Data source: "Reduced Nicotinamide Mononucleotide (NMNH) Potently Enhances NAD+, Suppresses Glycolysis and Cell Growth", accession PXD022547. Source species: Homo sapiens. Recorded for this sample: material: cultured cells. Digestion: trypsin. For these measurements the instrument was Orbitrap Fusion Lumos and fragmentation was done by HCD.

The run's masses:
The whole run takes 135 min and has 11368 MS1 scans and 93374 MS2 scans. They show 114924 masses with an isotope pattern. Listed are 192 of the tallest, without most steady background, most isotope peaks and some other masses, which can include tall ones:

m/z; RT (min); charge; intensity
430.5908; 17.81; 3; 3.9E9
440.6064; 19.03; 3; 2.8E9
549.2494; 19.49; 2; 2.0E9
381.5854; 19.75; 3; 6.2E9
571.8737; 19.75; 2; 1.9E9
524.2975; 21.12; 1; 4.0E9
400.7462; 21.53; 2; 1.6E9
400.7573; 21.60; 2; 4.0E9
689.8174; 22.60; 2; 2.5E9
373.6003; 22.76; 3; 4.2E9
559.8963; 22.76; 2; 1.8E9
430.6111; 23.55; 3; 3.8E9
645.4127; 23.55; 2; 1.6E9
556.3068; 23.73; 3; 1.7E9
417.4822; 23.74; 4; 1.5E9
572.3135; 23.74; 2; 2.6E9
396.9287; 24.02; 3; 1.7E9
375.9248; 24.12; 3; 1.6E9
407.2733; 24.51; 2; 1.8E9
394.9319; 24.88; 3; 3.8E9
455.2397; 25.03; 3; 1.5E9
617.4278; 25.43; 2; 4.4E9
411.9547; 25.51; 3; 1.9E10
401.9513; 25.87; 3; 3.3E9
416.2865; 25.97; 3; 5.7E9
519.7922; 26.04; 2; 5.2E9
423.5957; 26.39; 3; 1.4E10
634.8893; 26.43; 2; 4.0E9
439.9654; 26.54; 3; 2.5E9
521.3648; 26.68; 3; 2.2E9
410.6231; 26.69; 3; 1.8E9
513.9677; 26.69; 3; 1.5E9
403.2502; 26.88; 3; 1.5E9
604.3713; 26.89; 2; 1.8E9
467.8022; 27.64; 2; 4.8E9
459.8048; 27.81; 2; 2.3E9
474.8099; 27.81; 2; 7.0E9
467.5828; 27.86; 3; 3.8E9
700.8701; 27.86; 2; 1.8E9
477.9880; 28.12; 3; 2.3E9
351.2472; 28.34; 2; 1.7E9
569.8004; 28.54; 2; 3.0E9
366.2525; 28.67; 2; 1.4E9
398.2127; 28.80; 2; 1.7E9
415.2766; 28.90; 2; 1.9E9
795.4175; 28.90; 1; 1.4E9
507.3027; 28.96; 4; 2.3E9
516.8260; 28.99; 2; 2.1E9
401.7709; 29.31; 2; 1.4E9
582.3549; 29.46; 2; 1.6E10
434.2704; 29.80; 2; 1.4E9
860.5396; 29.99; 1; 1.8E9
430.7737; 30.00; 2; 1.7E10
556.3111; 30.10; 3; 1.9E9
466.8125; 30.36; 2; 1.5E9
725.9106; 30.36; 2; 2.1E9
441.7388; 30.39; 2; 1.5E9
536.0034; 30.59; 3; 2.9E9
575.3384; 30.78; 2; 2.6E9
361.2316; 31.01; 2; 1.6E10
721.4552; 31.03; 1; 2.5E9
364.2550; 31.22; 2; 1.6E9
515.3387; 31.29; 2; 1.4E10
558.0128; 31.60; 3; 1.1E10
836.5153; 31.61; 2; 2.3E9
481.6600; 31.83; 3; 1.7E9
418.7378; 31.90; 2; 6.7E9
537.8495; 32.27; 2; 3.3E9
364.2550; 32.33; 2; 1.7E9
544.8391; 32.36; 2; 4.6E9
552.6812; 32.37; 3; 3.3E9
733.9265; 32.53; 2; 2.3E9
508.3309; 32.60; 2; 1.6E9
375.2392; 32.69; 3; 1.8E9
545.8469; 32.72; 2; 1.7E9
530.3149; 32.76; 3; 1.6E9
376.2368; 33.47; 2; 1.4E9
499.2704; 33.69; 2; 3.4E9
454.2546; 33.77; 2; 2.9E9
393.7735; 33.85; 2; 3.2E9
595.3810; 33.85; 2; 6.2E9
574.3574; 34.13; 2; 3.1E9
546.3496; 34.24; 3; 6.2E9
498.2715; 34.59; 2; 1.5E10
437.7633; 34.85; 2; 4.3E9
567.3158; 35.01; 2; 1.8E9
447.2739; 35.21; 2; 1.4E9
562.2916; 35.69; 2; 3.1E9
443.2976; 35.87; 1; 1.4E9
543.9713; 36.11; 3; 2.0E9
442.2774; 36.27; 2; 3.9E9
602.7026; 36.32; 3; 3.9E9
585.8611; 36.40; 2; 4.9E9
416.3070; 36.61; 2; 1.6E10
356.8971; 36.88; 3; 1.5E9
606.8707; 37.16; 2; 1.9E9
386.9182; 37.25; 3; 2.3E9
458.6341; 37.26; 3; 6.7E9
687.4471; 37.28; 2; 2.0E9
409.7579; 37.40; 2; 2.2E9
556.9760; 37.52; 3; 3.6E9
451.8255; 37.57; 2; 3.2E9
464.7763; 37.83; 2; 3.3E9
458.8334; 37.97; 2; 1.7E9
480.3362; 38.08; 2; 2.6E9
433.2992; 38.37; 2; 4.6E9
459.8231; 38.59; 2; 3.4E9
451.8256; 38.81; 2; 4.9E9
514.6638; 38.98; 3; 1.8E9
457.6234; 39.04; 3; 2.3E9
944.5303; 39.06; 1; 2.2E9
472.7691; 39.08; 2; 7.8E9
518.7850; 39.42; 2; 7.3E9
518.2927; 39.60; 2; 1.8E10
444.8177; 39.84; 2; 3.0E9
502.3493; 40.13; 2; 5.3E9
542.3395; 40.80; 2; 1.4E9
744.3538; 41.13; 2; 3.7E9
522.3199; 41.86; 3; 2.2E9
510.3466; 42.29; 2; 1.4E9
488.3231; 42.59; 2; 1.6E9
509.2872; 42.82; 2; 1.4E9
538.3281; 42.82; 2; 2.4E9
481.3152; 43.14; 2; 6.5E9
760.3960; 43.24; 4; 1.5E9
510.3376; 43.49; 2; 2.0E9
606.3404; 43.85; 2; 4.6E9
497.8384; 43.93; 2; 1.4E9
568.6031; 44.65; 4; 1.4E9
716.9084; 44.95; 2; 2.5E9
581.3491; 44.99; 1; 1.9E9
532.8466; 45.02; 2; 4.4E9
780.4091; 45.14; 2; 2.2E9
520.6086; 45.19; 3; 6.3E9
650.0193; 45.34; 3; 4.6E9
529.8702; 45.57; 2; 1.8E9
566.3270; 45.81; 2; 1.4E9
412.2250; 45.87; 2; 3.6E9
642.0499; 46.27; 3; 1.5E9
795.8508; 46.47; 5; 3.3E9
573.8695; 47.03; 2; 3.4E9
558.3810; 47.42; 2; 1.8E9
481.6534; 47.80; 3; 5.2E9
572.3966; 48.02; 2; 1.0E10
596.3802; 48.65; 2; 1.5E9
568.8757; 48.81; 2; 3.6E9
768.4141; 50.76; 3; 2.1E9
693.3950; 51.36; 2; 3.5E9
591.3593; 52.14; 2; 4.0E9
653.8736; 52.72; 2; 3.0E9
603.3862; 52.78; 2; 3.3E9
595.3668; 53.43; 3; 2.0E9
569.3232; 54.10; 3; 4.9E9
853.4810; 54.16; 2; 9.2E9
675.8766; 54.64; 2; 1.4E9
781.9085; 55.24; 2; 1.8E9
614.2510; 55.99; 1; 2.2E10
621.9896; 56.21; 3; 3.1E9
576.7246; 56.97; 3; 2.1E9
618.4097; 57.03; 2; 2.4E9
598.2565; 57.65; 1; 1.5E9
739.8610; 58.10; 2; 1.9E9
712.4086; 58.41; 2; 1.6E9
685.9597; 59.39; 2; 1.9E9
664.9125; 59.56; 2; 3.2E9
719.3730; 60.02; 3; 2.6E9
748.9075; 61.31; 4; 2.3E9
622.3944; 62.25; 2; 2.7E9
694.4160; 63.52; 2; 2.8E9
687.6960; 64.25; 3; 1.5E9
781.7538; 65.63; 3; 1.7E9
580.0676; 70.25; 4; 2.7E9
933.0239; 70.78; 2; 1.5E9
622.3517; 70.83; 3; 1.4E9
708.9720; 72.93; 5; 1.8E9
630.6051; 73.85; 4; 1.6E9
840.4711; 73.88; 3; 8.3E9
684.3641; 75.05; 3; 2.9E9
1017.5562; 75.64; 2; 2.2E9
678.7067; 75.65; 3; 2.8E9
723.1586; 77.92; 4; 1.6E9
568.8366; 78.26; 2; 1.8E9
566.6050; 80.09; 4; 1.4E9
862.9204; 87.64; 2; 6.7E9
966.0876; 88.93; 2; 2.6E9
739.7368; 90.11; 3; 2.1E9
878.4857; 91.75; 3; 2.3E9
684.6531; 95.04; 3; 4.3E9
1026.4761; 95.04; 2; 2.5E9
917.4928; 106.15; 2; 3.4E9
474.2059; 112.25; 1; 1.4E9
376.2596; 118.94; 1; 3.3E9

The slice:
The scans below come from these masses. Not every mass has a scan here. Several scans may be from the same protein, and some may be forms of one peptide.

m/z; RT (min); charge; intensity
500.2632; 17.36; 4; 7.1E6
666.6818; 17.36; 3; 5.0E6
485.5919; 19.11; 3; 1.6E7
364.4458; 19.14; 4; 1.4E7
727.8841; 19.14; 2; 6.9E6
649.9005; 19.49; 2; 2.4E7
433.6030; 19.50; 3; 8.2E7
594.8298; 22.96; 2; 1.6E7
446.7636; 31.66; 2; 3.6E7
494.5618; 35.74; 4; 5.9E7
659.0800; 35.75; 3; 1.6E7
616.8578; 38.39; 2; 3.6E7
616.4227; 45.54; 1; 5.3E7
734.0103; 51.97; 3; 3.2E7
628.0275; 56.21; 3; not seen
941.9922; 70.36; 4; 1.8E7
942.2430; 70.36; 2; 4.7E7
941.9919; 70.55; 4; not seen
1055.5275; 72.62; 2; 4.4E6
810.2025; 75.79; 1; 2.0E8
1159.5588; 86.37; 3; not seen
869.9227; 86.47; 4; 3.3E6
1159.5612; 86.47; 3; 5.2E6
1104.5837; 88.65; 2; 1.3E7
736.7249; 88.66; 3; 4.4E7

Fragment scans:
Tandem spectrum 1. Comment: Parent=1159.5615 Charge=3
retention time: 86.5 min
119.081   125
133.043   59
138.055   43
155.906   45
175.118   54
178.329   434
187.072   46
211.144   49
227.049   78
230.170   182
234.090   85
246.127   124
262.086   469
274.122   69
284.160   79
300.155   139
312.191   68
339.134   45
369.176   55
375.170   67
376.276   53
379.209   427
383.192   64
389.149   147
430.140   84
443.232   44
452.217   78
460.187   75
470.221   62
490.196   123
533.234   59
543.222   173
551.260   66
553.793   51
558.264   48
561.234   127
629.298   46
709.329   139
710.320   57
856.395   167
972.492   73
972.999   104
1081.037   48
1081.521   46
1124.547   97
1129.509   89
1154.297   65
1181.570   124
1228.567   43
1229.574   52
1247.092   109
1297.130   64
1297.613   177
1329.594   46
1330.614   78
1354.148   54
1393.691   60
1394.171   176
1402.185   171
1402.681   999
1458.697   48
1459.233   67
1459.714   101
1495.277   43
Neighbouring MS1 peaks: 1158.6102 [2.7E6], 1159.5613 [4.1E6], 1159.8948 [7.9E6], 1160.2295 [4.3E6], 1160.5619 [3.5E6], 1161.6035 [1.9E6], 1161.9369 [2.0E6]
Ions assigned: 175.118: y1 +R, 379.209: y3 +FG, 551.260: y5 +GD, 709.329: y7 +GT, 856.395: y8 +F, 1129.509: y10 +C(cam)I, 1228.567: y11 +V, 972.492: y15²⁺, 1297.130: y21²⁺, 1402.185: y23²⁺ +PL, 262.086: b2 +TC(cam), 375.170: b3 +I, 490.196: b4 +D, 561.234: b5 +A, 543.222: b5-H2O, 234.090: a2, 300.155: internal IDA, 312.191: internal PLT, 389.149: internal C(cam)ID, 443.232: internal PLTM, 460.187: internal C(cam)IDA, 133.043: immonium C(cam), 230.170: tag ion, 972.999: y15²⁺ 13C, 1229.574: y11 13C
Proposed sequence: TC(cam)IDALPLTMNSSEK(tmt)QETVC(cam)IFGTGDFGR
Match confidence: confident
Protein: Metalloreductase STEAP4 (STEAP4, Q687X5)

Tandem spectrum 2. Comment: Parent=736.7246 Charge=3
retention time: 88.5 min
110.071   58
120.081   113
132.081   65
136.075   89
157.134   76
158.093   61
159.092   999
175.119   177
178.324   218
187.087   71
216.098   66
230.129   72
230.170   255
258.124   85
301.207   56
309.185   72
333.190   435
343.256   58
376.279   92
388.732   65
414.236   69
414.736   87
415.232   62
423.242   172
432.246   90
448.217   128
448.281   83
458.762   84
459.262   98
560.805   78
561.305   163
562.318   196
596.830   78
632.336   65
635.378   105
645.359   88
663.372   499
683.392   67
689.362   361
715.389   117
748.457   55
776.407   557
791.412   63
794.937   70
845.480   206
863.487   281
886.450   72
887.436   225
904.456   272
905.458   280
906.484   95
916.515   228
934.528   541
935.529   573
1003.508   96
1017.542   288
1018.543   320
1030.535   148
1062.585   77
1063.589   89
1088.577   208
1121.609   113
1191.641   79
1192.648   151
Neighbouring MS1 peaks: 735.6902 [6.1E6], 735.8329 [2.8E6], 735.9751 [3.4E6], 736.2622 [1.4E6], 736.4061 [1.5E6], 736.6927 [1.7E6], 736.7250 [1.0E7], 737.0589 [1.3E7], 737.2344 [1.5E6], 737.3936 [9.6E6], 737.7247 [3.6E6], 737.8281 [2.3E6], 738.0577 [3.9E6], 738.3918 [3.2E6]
Ions assigned: 175.119: y1 +R, 333.190: y3 +AS, 448.217: y4 +D, 561.305: y5 +L, 632.336: y6 +A, 689.362: y7 +G, 776.407: y8 +S, 904.456: y9 +Q, 1017.542: y10 +L, 1088.577: y11 +A, 301.207: b1 +(tmt)-A, 448.281: b2 +F, 562.318: b3 +N, 663.372: b4 +T, 863.487: b6 +IS, 934.528: b7 +A, 1191.641: b9 +WA, 158.093: y1-NH3, 216.098: y4-NH3²⁺, 886.450: y9-H2O, 887.436: y9-NH3, 645.359: b4-H2O, 845.480: b6-H2O, 916.515: b7-H2O, 635.378: a4, 230.129: internal AW-CO, 258.124: internal AW, 120.081: immonium F, 159.092: immonium W, 230.170: tag ion, 905.458: y9 13C, 935.529: b7 13C, 1018.543: y10 13C
Proposed sequence: (tmt)-AFNTISAWALQSGALDASR
Match confidence: confident
Protein: Metalloreductase STEAP4 (STEAP4, Q687X5)

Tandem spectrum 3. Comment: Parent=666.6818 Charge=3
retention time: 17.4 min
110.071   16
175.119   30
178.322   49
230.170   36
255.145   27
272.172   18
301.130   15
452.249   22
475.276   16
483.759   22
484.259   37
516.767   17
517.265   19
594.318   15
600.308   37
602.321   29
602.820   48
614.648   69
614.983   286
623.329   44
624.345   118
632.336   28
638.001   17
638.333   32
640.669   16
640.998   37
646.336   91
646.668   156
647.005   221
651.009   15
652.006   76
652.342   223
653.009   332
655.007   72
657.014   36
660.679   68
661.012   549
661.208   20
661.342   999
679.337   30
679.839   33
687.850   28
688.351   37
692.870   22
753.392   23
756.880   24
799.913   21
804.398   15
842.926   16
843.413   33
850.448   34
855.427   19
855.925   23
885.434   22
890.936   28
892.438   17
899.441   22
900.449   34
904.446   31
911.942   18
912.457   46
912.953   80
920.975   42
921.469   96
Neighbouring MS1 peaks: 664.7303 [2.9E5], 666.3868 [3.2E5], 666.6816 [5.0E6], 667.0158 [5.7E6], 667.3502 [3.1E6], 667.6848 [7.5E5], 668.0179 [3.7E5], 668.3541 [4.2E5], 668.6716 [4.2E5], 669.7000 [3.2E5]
Ions assigned: 175.119: y1 +R, 272.172: y2 +P, 624.345: y6, 753.392: y7 +E, 483.759: y9²⁺ +GR, 475.276: b3 +(tmt)-GST, 452.249: b7²⁺, 516.767: b8²⁺ +E, 623.329: b10²⁺ +GR, 687.850: b11²⁺ +E, 912.457: b16²⁺, 255.145: y2-NH3, 646.336: y12-NH3²⁺, 679.337: b11-NH3²⁺, 804.398: b14-H2O²⁺, 855.427: b15-NH3²⁺, 660.679: precursor-H2O³⁺, 661.012: precursor-NH3³⁺, 230.170: tag ion, 517.265: b8²⁺ 13C, 661.342: precursor-NH3³⁺ 13C, 679.839: b11-NH3²⁺ 13C, 688.351: b11²⁺ 13C, 855.925: b15-NH3²⁺ 13C, 912.953: b16²⁺ 13C
Proposed sequence: (tmt)-GSTQSGREGREPGPTPR
Match confidence: probable
Protein: Anion exchange protein 2 (SLC4A2, P04920)

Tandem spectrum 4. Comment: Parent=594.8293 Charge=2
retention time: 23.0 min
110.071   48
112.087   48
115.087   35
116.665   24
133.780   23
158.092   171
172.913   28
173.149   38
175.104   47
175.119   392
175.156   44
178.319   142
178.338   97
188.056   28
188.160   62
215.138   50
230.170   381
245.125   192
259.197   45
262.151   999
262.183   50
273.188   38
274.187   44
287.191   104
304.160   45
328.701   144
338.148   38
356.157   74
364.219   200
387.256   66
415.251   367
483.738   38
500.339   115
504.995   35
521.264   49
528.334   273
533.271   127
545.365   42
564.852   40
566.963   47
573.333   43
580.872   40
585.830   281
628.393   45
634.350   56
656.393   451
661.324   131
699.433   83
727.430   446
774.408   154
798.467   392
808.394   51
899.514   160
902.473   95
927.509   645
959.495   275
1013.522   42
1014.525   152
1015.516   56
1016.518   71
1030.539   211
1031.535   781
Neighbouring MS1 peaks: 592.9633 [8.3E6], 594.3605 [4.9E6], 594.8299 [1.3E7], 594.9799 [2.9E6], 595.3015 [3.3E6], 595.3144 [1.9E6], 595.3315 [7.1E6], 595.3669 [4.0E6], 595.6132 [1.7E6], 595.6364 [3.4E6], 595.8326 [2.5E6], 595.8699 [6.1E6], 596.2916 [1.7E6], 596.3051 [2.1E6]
Ions assigned: 175.119: y1 +R, 262.151: y2 +S, 533.271: y5 +AAE, 661.324: y6 +Q, 774.408: y7 +L, 902.473: y8 +Q, 287.191: b1 +(tmt)-G, 415.251: b2 +Q, 528.334: b3 +L, 656.393: b4 +Q, 727.430: b5 +A, 798.467: b6 +A, 927.509: b7 +E, 158.092: y1-NH3, 245.125: y2-NH3, 259.197: a1, 387.256: a2, 500.339: a3, 628.393: a4, 699.433: a5, 899.514: a7, 585.830: precursor-H2O²⁺, 112.087: immonium R-NH3, 230.170: tag ion
Proposed sequence: (tmt)-GQLQAAESR
Match confidence: confident
Protein: Hamartin (TSC1, Q92574)

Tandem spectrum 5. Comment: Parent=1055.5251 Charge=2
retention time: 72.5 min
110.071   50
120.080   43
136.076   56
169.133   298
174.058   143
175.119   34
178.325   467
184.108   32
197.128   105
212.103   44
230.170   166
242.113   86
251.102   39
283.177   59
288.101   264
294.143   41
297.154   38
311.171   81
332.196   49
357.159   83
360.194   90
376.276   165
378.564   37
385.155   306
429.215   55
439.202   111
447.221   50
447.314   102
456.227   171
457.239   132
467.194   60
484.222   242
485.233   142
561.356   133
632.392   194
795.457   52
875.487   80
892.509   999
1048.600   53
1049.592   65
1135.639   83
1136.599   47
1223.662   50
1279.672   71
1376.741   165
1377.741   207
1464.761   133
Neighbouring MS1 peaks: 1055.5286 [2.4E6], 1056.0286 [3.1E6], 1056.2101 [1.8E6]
Ions assigned: 376.276: y1 +K(tmt), 447.314: y2 +A, 561.356: y3 +N, 632.392: y4 +A, 795.457: y5 +Y, 892.509: y6 +P, 1048.600: y8 +GV, 1135.639: y9 +S, 1376.741: y12 +PGS, 174.058: b1 +(ac)-M, 288.101: b2 +N, 385.155: b3 +P, 484.222: b4 +V, 875.487: y6-NH3, 467.194: b4-NH3, 357.159: a3, 456.227: a4, 169.133: internal PV-CO, 184.108: internal NP-CO, 197.128: internal PV, 212.103: internal NP, 242.113: internal SPG, 251.102: internal YS, 311.171: internal NPV, 360.194: internal PVY, 447.221: internal PVYS, 485.233: internal PGSSGV, 136.076: immonium Y, 230.170: tag ion, 1377.741: y12 13C
Proposed sequence: (ac)-MNPVYSPGSSGVPYANAK(tmt)
Match confidence: confident
Protein: Myelin-associated neurite-outgrowth inhibitor (FAM168B, A1KXE4)

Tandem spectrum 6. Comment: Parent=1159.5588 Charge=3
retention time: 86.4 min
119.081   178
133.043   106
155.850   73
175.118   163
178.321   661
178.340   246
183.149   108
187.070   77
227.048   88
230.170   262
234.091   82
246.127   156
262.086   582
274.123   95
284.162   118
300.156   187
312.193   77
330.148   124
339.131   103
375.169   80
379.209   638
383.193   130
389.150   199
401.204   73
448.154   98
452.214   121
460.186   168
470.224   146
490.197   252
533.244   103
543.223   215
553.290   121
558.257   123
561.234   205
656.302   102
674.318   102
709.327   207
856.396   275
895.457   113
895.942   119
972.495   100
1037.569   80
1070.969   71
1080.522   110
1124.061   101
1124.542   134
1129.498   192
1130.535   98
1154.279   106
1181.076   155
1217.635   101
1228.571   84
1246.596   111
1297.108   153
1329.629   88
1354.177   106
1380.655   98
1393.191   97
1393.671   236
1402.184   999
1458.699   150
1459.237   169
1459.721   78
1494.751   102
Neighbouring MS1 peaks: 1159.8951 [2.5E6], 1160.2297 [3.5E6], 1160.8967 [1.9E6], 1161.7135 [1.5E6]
The same precursor as scan 1 and at about the same time. The peaks in common include that scan's y3, y7, y8, y10, y11, y15²⁺, y21²⁺ and y23²⁺.
Ions assigned: 175.118: y1 +R, 379.209: y3 +FG, 709.327: y7, 856.396: y8 +F, 1129.498: y10 +C(cam)I, 1228.571: y11 +V, 1329.629: y12 +T, 972.495: y15²⁺ +K(tmt)QE, 1080.522: y17²⁺ +SE, 1124.061: y18²⁺ +S, 1181.076: y19²⁺ +N, 1246.596: y20²⁺ +M, 1297.108: y21²⁺ +T, 1402.184: y23²⁺ +PL, 262.086: b2 +TC(cam), 375.169: b3 +I, 490.197: b4 +D, 561.234: b5 +A, 674.318: b6 +L, 533.244: y5-H2O, 1393.191: y23-H2O²⁺, 1393.671: y23-NH3²⁺, 543.223: b5-H2O, 656.302: b6-H2O, 234.091: a2, 187.070: internal DA, 246.127: internal C(cam)I-CO, 274.123: internal C(cam)I, 300.156: internal IDA, 312.193: internal PLT, 389.150: internal C(cam)ID, 460.186: internal C(cam)IDA, 133.043: immonium C(cam), 230.170: tag ion
Proposed sequence: TC(cam)IDALPLTMNSSEK(tmt)QETVC(cam)IFGTGDFGR
Match confidence: confident
Protein: Metalloreductase STEAP4 (STEAP4, Q687X5)

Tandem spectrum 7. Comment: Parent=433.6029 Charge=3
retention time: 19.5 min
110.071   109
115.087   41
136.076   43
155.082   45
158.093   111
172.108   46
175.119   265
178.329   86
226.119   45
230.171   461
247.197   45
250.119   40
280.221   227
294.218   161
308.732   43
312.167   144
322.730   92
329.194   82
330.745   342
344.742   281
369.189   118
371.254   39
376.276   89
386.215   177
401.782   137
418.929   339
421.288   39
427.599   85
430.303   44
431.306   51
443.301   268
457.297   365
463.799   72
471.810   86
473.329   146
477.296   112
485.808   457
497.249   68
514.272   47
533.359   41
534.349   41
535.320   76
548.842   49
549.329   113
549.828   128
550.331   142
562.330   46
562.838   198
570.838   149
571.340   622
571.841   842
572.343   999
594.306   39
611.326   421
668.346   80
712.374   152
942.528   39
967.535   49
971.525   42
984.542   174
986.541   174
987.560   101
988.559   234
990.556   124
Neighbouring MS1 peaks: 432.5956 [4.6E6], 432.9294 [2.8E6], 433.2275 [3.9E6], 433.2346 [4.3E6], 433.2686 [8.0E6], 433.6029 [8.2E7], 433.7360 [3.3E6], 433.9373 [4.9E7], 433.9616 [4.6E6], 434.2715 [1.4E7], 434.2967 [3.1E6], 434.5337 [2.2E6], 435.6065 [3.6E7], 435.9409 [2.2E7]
Ions assigned: 175.119: y1 +R, 329.194: y3 +PG, 386.215: y4 +G, 514.272: y5 +Q, 611.326: y6 +P, 712.374: y7 +T, 294.218: b1²⁺ +(tmt)-K(tmt), 344.742: b2²⁺ +T, 457.297: b4²⁺ +PQ, 485.808: b5²⁺ +G, 158.093: y1-NH3, 312.167: y3-NH3, 369.189: y4-NH3, 497.249: y5-NH3, 594.306: y6-NH3, 477.296: b5-NH3²⁺, 427.599: precursor-H2O³⁺, 230.171: tag ion
Proposed sequence: (tmt)-K(tmt)TPQGPGR
Match confidence: confident
Protein: Anion exchange protein 2 (SLC4A2, P04920)

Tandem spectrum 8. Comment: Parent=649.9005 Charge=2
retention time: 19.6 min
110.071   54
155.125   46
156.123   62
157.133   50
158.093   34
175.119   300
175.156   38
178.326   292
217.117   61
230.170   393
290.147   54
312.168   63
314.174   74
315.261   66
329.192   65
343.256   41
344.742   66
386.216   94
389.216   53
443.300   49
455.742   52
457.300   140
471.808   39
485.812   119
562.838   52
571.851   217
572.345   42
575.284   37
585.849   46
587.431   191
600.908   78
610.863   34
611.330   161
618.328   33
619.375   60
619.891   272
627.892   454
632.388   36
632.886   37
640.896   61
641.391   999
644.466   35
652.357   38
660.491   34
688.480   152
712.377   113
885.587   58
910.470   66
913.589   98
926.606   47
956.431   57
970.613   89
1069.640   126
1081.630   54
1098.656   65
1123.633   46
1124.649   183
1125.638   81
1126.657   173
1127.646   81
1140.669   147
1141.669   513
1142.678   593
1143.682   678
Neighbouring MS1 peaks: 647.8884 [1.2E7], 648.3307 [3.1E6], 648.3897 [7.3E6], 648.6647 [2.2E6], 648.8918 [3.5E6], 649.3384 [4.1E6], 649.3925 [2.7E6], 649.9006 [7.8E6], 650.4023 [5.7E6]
Same neutral mass as scan 7, at another charge and at about the same time. Shared peaks include that scan's b4²⁺, b5²⁺, y1, y3, y4, y6 and y7.
Ions assigned: 175.119: y1 +R, 329.192: y3 +PG, 386.216: y4 +G, 611.330: y6 +PQ, 712.377: y7 +T, 587.431: b1 +(tmt)-K(tmt), 688.480: b2 +T, 913.589: b4 +PQ, 457.300: b4²⁺, 970.613: b5 +G, 485.812: b5²⁺, 158.093: y1-NH3, 312.168: y3-NH3, 660.491: a2, 640.896: precursor-H2O²⁺, 641.391: precursor-NH3²⁺, 230.170: tag ion
Proposed sequence: (tmt)-K(tmt)TPQGPGR
Match confidence: confident
Protein: Anion exchange protein 2 (SLC4A2, P04920)

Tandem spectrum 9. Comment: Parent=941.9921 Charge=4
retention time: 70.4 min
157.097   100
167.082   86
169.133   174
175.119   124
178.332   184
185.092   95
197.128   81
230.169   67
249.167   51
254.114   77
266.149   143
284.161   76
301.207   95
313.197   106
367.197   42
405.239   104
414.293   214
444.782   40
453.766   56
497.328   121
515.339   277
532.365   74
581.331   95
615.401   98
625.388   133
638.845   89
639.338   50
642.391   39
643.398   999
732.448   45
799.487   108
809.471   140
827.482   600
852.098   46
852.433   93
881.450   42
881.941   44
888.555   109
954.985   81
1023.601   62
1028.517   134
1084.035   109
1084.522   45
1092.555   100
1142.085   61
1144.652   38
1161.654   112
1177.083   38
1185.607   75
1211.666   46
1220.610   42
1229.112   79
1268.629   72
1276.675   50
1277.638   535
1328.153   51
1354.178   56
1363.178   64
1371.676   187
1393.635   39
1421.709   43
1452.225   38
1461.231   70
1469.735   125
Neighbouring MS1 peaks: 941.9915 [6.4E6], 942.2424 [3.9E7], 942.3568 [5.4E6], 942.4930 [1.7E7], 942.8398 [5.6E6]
Ions assigned: 175.119: y1 +R, 732.448: y4 +K(tmt)AE, 888.555: y5 +R, 444.782: y5²⁺, 1161.654: y8 +SAD, 581.331: y8²⁺, 1276.675: y9 +D, 638.845: y9²⁺, 881.450: y13²⁺, 954.985: y14²⁺ +F, 1028.517: y15²⁺ +F, 1092.555: y16²⁺ +Q, 1142.085: y17²⁺ +V, 1185.607: y18²⁺ +S, 1229.112: y19²⁺ +S, 1277.638: y20²⁺ +P, 852.098: y20³⁺, 1328.153: y21²⁺ +T, 1371.676: y22²⁺ +S, 1469.735: y24²⁺ +PV, 301.207: b1 +(tmt)-A, 414.293: b2 +L, 515.339: b3 +T, 643.398: b4 +Q, 827.482: b6 +PS, 1023.601: b8 +PV, 1211.666: b10 +ST, 1084.035: y16-NH3²⁺, 1177.083: y18-NH3²⁺, 1220.610: y19-NH3²⁺, 1268.629: y20-H2O²⁺, 1363.178: y22-NH3²⁺, 1461.231: y24-NH3²⁺, 497.328: b3-H2O, 625.388: b4-H2O, 809.471: b6-H2O, 615.401: a4, 799.487: a6, 157.097: internal PS-CO, 167.082: internal PS-H2O, 169.133: internal PV-CO, 185.092: internal PS, 197.128: internal PV, 266.149: internal SPV-H2O, 284.161: internal SPV, 230.169: tag ion, 852.433: y20³⁺ 13C
Proposed sequence: (tmt)-ALTQPSPVSTPSSVQFFLQEDDSADRK(tmt)AER
Match confidence: confident
Protein: Anion exchange protein 2 (SLC4A2, P04920)

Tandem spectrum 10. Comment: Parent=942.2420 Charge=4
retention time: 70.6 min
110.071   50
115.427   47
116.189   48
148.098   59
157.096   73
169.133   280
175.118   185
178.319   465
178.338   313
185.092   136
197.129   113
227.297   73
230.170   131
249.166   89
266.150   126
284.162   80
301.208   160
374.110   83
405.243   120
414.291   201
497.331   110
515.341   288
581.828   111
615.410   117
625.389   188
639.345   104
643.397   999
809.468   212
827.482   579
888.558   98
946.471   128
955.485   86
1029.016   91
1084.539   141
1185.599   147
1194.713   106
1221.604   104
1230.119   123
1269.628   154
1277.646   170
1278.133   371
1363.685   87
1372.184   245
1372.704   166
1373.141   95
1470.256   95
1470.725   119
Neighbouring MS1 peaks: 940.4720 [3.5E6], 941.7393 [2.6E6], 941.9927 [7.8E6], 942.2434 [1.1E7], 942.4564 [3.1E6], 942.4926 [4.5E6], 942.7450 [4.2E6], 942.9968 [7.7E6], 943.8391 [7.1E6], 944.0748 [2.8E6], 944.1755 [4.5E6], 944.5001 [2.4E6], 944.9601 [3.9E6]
Ions assigned: none
Proposed sequence: unassigned

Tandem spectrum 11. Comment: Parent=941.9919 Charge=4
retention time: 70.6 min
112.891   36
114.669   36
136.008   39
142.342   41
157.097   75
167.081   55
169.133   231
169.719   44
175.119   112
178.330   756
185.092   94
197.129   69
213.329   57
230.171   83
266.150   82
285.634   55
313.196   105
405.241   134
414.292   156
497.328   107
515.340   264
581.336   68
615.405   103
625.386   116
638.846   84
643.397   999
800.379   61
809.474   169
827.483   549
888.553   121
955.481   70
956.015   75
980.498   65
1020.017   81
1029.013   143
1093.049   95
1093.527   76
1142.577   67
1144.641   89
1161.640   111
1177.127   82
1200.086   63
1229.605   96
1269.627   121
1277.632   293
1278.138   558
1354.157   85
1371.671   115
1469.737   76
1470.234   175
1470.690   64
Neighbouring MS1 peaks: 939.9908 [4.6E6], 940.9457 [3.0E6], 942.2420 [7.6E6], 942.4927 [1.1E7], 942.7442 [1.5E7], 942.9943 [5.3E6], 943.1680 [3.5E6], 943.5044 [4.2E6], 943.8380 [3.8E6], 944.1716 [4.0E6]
The same precursor as scan 9 and at about the same time. Recurring here: scan 9's y1, y5, y8, y8²⁺, y9²⁺, y20²⁺, y22²⁺ and y24²⁺.
Ions assigned: 175.119: y1 +R, 888.553: y5, 1161.640: y8 +SAD, 581.336: y8²⁺, 638.846: y9²⁺ +D, 1277.632: y20²⁺, 1371.671: y22²⁺ +ST, 1469.737: y24²⁺ +PV, 414.292: b2 +(tmt)-AL, 515.340: b3 +T, 643.397: b4 +Q, 827.483: b6 +PS, 1144.641: y8-NH3, 1020.017: y15-NH3²⁺, 497.328: b3-H2O, 625.386: b4-H2O, 809.474: b6-H2O, 615.405: a4, 157.097: internal PS-CO, 167.081: internal PS-H2O, 169.133: internal PV-CO, 185.092: internal PS, 197.129: internal PV, 230.171: tag ion, 1278.138: y20²⁺ 13C, 1470.234: y24²⁺ 13C
Proposed sequence: (tmt)-ALTQPSPVSTPSSVQFFLQEDDSADRK(tmt)AER
Match confidence: probable
Protein: Anion exchange protein 2 (SLC4A2, P04920)

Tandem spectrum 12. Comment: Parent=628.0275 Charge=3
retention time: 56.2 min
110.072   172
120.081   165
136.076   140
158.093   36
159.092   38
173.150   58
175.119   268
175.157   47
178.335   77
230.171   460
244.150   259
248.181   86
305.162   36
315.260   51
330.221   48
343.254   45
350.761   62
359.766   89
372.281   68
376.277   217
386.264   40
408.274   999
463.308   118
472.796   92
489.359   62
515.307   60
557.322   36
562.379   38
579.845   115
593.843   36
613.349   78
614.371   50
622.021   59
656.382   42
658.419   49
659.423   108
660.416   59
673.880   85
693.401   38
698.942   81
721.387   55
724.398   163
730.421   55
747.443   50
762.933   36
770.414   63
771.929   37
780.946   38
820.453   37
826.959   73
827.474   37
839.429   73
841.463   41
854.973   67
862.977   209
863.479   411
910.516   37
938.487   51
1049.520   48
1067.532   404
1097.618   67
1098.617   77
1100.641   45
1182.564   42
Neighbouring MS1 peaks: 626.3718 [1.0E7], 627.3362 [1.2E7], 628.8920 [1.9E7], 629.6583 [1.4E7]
Ions assigned: 175.119: y1 +R, 724.398: y6, 839.429: y7 +D, 938.487: y8 +V, 1067.532: y9 +E, 1182.564: y10 +N(deam), 770.414: y11²⁺ +K(tmt), 343.254: b1 +(tmt)-I, 350.761: b2²⁺ +K(tmt), 408.274: b3²⁺ +N(deam), 472.796: b4²⁺ +E, 579.845: b6²⁺ +VD, 673.880: b8²⁺ +ST, 730.421: b9²⁺ +L, 780.946: b10²⁺ +T, 158.093: y1-NH3, 305.162: y2-NH3, 1049.520: y9-H2O, 771.929: b10-H2O²⁺, 315.260: a1, 622.021: precursor-H2O³⁺, 120.081: immonium F, 230.171: tag ion
Proposed sequence: (tmt)-IK(tmt)N(deam)EVDSTLTFR
Match confidence: confident
Protein: Succinate dehydrogenase [ubiquinone] iron-sulfur subunit, mitochondrial (SDHB, P21912)

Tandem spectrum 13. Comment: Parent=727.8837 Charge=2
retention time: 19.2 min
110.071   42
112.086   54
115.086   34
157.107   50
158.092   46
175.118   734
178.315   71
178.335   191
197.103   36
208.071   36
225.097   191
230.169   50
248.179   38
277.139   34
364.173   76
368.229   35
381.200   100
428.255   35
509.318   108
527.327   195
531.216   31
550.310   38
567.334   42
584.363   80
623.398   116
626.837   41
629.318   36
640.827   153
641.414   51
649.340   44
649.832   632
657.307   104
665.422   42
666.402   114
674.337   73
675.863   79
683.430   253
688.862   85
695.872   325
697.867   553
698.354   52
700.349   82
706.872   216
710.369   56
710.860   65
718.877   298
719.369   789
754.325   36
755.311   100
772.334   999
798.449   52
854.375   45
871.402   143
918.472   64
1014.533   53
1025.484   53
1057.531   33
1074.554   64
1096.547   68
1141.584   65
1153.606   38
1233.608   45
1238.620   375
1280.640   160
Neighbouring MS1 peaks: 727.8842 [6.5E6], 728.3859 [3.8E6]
Ions assigned: 175.118: y1 +R, 584.363: y5, 683.430: y6 +V, 798.449: y7 +D, 1074.554: y9 +FE, 225.097: b2 +SH, 381.200: b3 +R, 657.307: b5 +FE, 772.334: b6 +D, 871.402: b7 +V, 1025.484: b9 +PG, 1280.640: b11 +VR, 640.827: b11²⁺, 157.107: y1-H2O, 158.092: y1-NH3, 567.334: y5-NH3, 666.402: y6-NH3, 1057.531: y9-NH3, 675.863: y11-NH3²⁺, 364.173: b3-NH3, 754.325: b6-H2O, 755.311: b6-NH3, 854.375: b7-NH3, 197.103: a2, 718.877: precursor-H2O²⁺, 719.369: precursor-NH3²⁺, 110.071: immonium H, 112.086: immonium R-NH3
Proposed sequence: SHRFEDVPGVRR
Match confidence: confident
Protein: Anion exchange protein 2 (SLC4A2, P04920)

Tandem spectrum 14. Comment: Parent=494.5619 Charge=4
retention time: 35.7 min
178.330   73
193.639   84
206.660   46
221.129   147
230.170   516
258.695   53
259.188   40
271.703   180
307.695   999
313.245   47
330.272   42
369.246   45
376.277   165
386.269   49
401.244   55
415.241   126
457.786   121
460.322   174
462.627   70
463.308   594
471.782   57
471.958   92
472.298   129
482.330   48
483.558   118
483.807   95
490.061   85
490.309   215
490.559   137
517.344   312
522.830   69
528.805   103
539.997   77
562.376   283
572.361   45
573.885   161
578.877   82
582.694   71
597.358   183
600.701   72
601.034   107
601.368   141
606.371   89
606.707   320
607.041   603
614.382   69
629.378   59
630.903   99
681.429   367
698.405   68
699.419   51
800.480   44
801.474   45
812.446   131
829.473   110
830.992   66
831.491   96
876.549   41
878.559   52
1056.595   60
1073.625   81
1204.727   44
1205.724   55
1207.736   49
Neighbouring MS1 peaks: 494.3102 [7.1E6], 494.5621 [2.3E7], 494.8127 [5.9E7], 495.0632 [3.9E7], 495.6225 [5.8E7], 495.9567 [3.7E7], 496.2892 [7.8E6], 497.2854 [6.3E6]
Ions assigned: 376.277: y1 +K(tmt), 463.308: y2 +S, 562.376: y3 +V, 460.322: y4²⁺ +K(tmt), 517.344: y5²⁺ +N, 573.885: y6²⁺ +L, 630.903: y7²⁺ +N, 681.429: y8²⁺ +T, 386.269: b1 +(tmt)-R, 193.639: b1²⁺, 614.382: b3 +ID, 307.695: b3²⁺, 829.473: b5 +TN, 415.241: b5²⁺, 471.782: b6²⁺ +L, 1056.595: b7 +N, 528.805: b7²⁺, 471.958: b8³⁺ +K(tmt), 800.480: b10²⁺ +VS, 482.330: b2-NH3, 597.358: b3-NH3, 698.405: b4-NH3, 812.446: b5-NH3, 801.474: a5, 490.061: precursor-H2O⁴⁺, 490.309: precursor-NH3⁴⁺, 230.170: tag ion, 490.559: precursor-NH3⁴⁺ 13C
Proposed sequence: (tmt)-RIDTNLNK(tmt)VSK(tmt)
Match confidence: confident
Protein: Succinate dehydrogenase [ubiquinone] iron-sulfur subunit, mitochondrial (SDHB, P21912)

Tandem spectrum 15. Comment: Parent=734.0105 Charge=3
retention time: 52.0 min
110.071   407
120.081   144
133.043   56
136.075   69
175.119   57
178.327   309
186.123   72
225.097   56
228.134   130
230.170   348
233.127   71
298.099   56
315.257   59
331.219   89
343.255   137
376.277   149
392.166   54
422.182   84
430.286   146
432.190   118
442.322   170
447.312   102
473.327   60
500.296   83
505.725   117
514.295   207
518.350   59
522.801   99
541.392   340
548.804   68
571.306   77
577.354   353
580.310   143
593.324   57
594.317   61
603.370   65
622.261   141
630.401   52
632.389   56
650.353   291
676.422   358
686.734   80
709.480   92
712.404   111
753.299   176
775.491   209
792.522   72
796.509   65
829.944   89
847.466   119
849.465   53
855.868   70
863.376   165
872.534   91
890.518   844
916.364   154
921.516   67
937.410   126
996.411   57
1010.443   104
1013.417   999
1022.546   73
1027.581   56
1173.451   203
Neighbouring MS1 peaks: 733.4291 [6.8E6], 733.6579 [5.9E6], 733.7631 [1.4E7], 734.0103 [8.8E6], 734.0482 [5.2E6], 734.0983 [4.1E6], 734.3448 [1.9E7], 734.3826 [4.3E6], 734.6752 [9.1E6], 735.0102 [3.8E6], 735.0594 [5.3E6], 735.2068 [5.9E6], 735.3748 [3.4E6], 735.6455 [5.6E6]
Ions assigned: 175.119: y1 +R, 422.182: y3 +SC(cam), 622.261: y5 +AE, 753.299: y6 +M, 916.364: y7 +Y, 1013.417: y8 +P, 1173.451: y9 +C(cam), 331.219: b1 +(tmt)-T, 430.286: b2 +V, 577.354: b3 +F, 676.422: b4 +V, 775.491: b5 +V, 890.518: b6 +D, 1027.581: b7 +H, 514.295: b7²⁺, 298.099: internal HC(cam), 392.166: internal PYM, 110.071: immonium H, 120.081: immonium F, 133.043: immonium C(cam), 136.075: immonium Y, 230.170: tag ion
Proposed sequence: (tmt)-TVFVVDHC(cam)PYMAESC(cam)R
Match confidence: confident
Protein: Integrator complex subunit 13 (INTS13, Q9NVM9)

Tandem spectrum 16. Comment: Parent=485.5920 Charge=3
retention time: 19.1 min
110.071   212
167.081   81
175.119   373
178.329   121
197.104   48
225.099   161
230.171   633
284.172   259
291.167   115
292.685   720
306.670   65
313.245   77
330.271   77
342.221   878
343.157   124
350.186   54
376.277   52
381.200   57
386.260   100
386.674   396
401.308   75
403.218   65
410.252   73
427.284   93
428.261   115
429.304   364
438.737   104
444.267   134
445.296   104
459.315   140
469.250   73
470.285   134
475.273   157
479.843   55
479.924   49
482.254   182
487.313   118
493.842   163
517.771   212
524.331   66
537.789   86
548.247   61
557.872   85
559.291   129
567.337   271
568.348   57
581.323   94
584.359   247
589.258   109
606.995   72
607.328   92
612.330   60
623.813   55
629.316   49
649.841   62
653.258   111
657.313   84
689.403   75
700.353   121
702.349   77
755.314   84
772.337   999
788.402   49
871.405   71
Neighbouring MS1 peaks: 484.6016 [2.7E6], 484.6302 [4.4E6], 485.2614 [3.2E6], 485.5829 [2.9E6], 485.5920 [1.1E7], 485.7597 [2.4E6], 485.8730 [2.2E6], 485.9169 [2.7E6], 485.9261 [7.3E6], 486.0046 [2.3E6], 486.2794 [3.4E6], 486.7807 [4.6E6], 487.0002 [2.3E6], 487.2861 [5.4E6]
Same neutral mass as scan 13, in a different charge state and at about the same time. Shared peaks include that scan's b2, b3, b5, b6, b7, y1 and y5.
Ions assigned: 175.119: y1 +R, 487.313: y4 +GVR, 584.359: y5 +P, 292.685: y5²⁺, 342.221: y6²⁺ +V, 537.789: y9²⁺ +FED, 225.099: b2 +SH, 381.200: b3 +R, 657.313: b5 +FE, 772.337: b6 +D, 386.674: b6²⁺, 871.405: b7 +V, 470.285: y4-NH3, 567.337: y5-NH3, 284.172: y5-NH3²⁺, 607.328: y10-NH3²⁺, 755.314: b6-NH3, 197.104: a2, 629.316: a5, 410.252: internal PGVR, 548.247: internal RFED, 110.071: immonium H
Proposed sequence: SHRFEDVPGVRR
Match confidence: confident
Protein: Anion exchange protein 2 (SLC4A2, P04920)

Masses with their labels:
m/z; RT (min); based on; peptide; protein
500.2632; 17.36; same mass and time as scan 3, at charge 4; (tmt)-GSTQSGREGREPGPTPR; SLC4A2
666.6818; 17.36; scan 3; (tmt)-GSTQSGREGREPGPTPR; SLC4A2
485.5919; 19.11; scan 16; SHRFEDVPGVRR; SLC4A2
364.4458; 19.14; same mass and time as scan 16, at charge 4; SHRFEDVPGVRR; SLC4A2
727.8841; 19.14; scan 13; SHRFEDVPGVRR; SLC4A2
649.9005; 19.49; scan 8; (tmt)-K(tmt)TPQGPGR; SLC4A2
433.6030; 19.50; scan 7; (tmt)-K(tmt)TPQGPGR; SLC4A2
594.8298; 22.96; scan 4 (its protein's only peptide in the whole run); (tmt)-GQLQAAESR; TSC1 (rests on one peptide)
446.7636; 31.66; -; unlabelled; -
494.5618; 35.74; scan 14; (tmt)-RIDTNLNK(tmt)VSK(tmt); SDHB
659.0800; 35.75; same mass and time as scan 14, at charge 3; (tmt)-RIDTNLNK(tmt)VSK(tmt); SDHB
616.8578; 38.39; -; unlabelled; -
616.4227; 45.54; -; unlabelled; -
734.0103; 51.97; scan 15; (tmt)-TVFVVDHC(cam)PYMAESC(cam)R; INTS13
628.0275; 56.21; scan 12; (tmt)-IK(tmt)N(deam)EVDSTLTFR; SDHB
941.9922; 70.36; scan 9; (tmt)-ALTQPSPVSTPSSVQFFLQEDDSADRK(tmt)AER; SLC4A2
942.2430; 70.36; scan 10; unlabelled; -
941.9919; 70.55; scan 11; (tmt)-ALTQPSPVSTPSSVQFFLQEDDSADRK(tmt)AER; SLC4A2
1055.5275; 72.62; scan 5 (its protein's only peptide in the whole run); (ac)-MNPVYSPGSSGVPYANAK(tmt); FAM168B (rests on one peptide)
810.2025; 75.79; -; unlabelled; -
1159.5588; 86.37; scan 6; TC(cam)IDALPLTMNSSEK(tmt)QETVC(cam)IFGTGDFGR; STEAP4
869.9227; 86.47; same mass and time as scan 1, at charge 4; TC(cam)IDALPLTMNSSEK(tmt)QETVC(cam)IFGTGDFGR; STEAP4
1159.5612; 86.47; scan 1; TC(cam)IDALPLTMNSSEK(tmt)QETVC(cam)IFGTGDFGR; STEAP4
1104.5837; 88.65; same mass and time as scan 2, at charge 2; (tmt)-AFNTISAWALQSGALDASR; STEAP4
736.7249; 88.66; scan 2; (tmt)-AFNTISAWALQSGALDASR; STEAP4

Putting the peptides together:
- Scans 1, 2 and 6: 2 peptides of Metalloreductase STEAP4 (STEAP4, Q687X5). These scans cover residues 4-32 and 133-151 of its 459 residues.
- Scans 3, 7, 8, 9, 11, 13 and 16: 4 peptides of Anion exchange protein 2 (SLC4A2, P04920). These scans cover residues 97-104, 139-168, 275-286 and 295-311 of its 1241 residues.
- Scans 12 and 14: 2 peptides of Succinate dehydrogenase [ubiquinone] iron-sulfur subunit, mitochondrial (SDHB, P21912). These scans cover residues 79-90 and 116-126 of its 280 residues.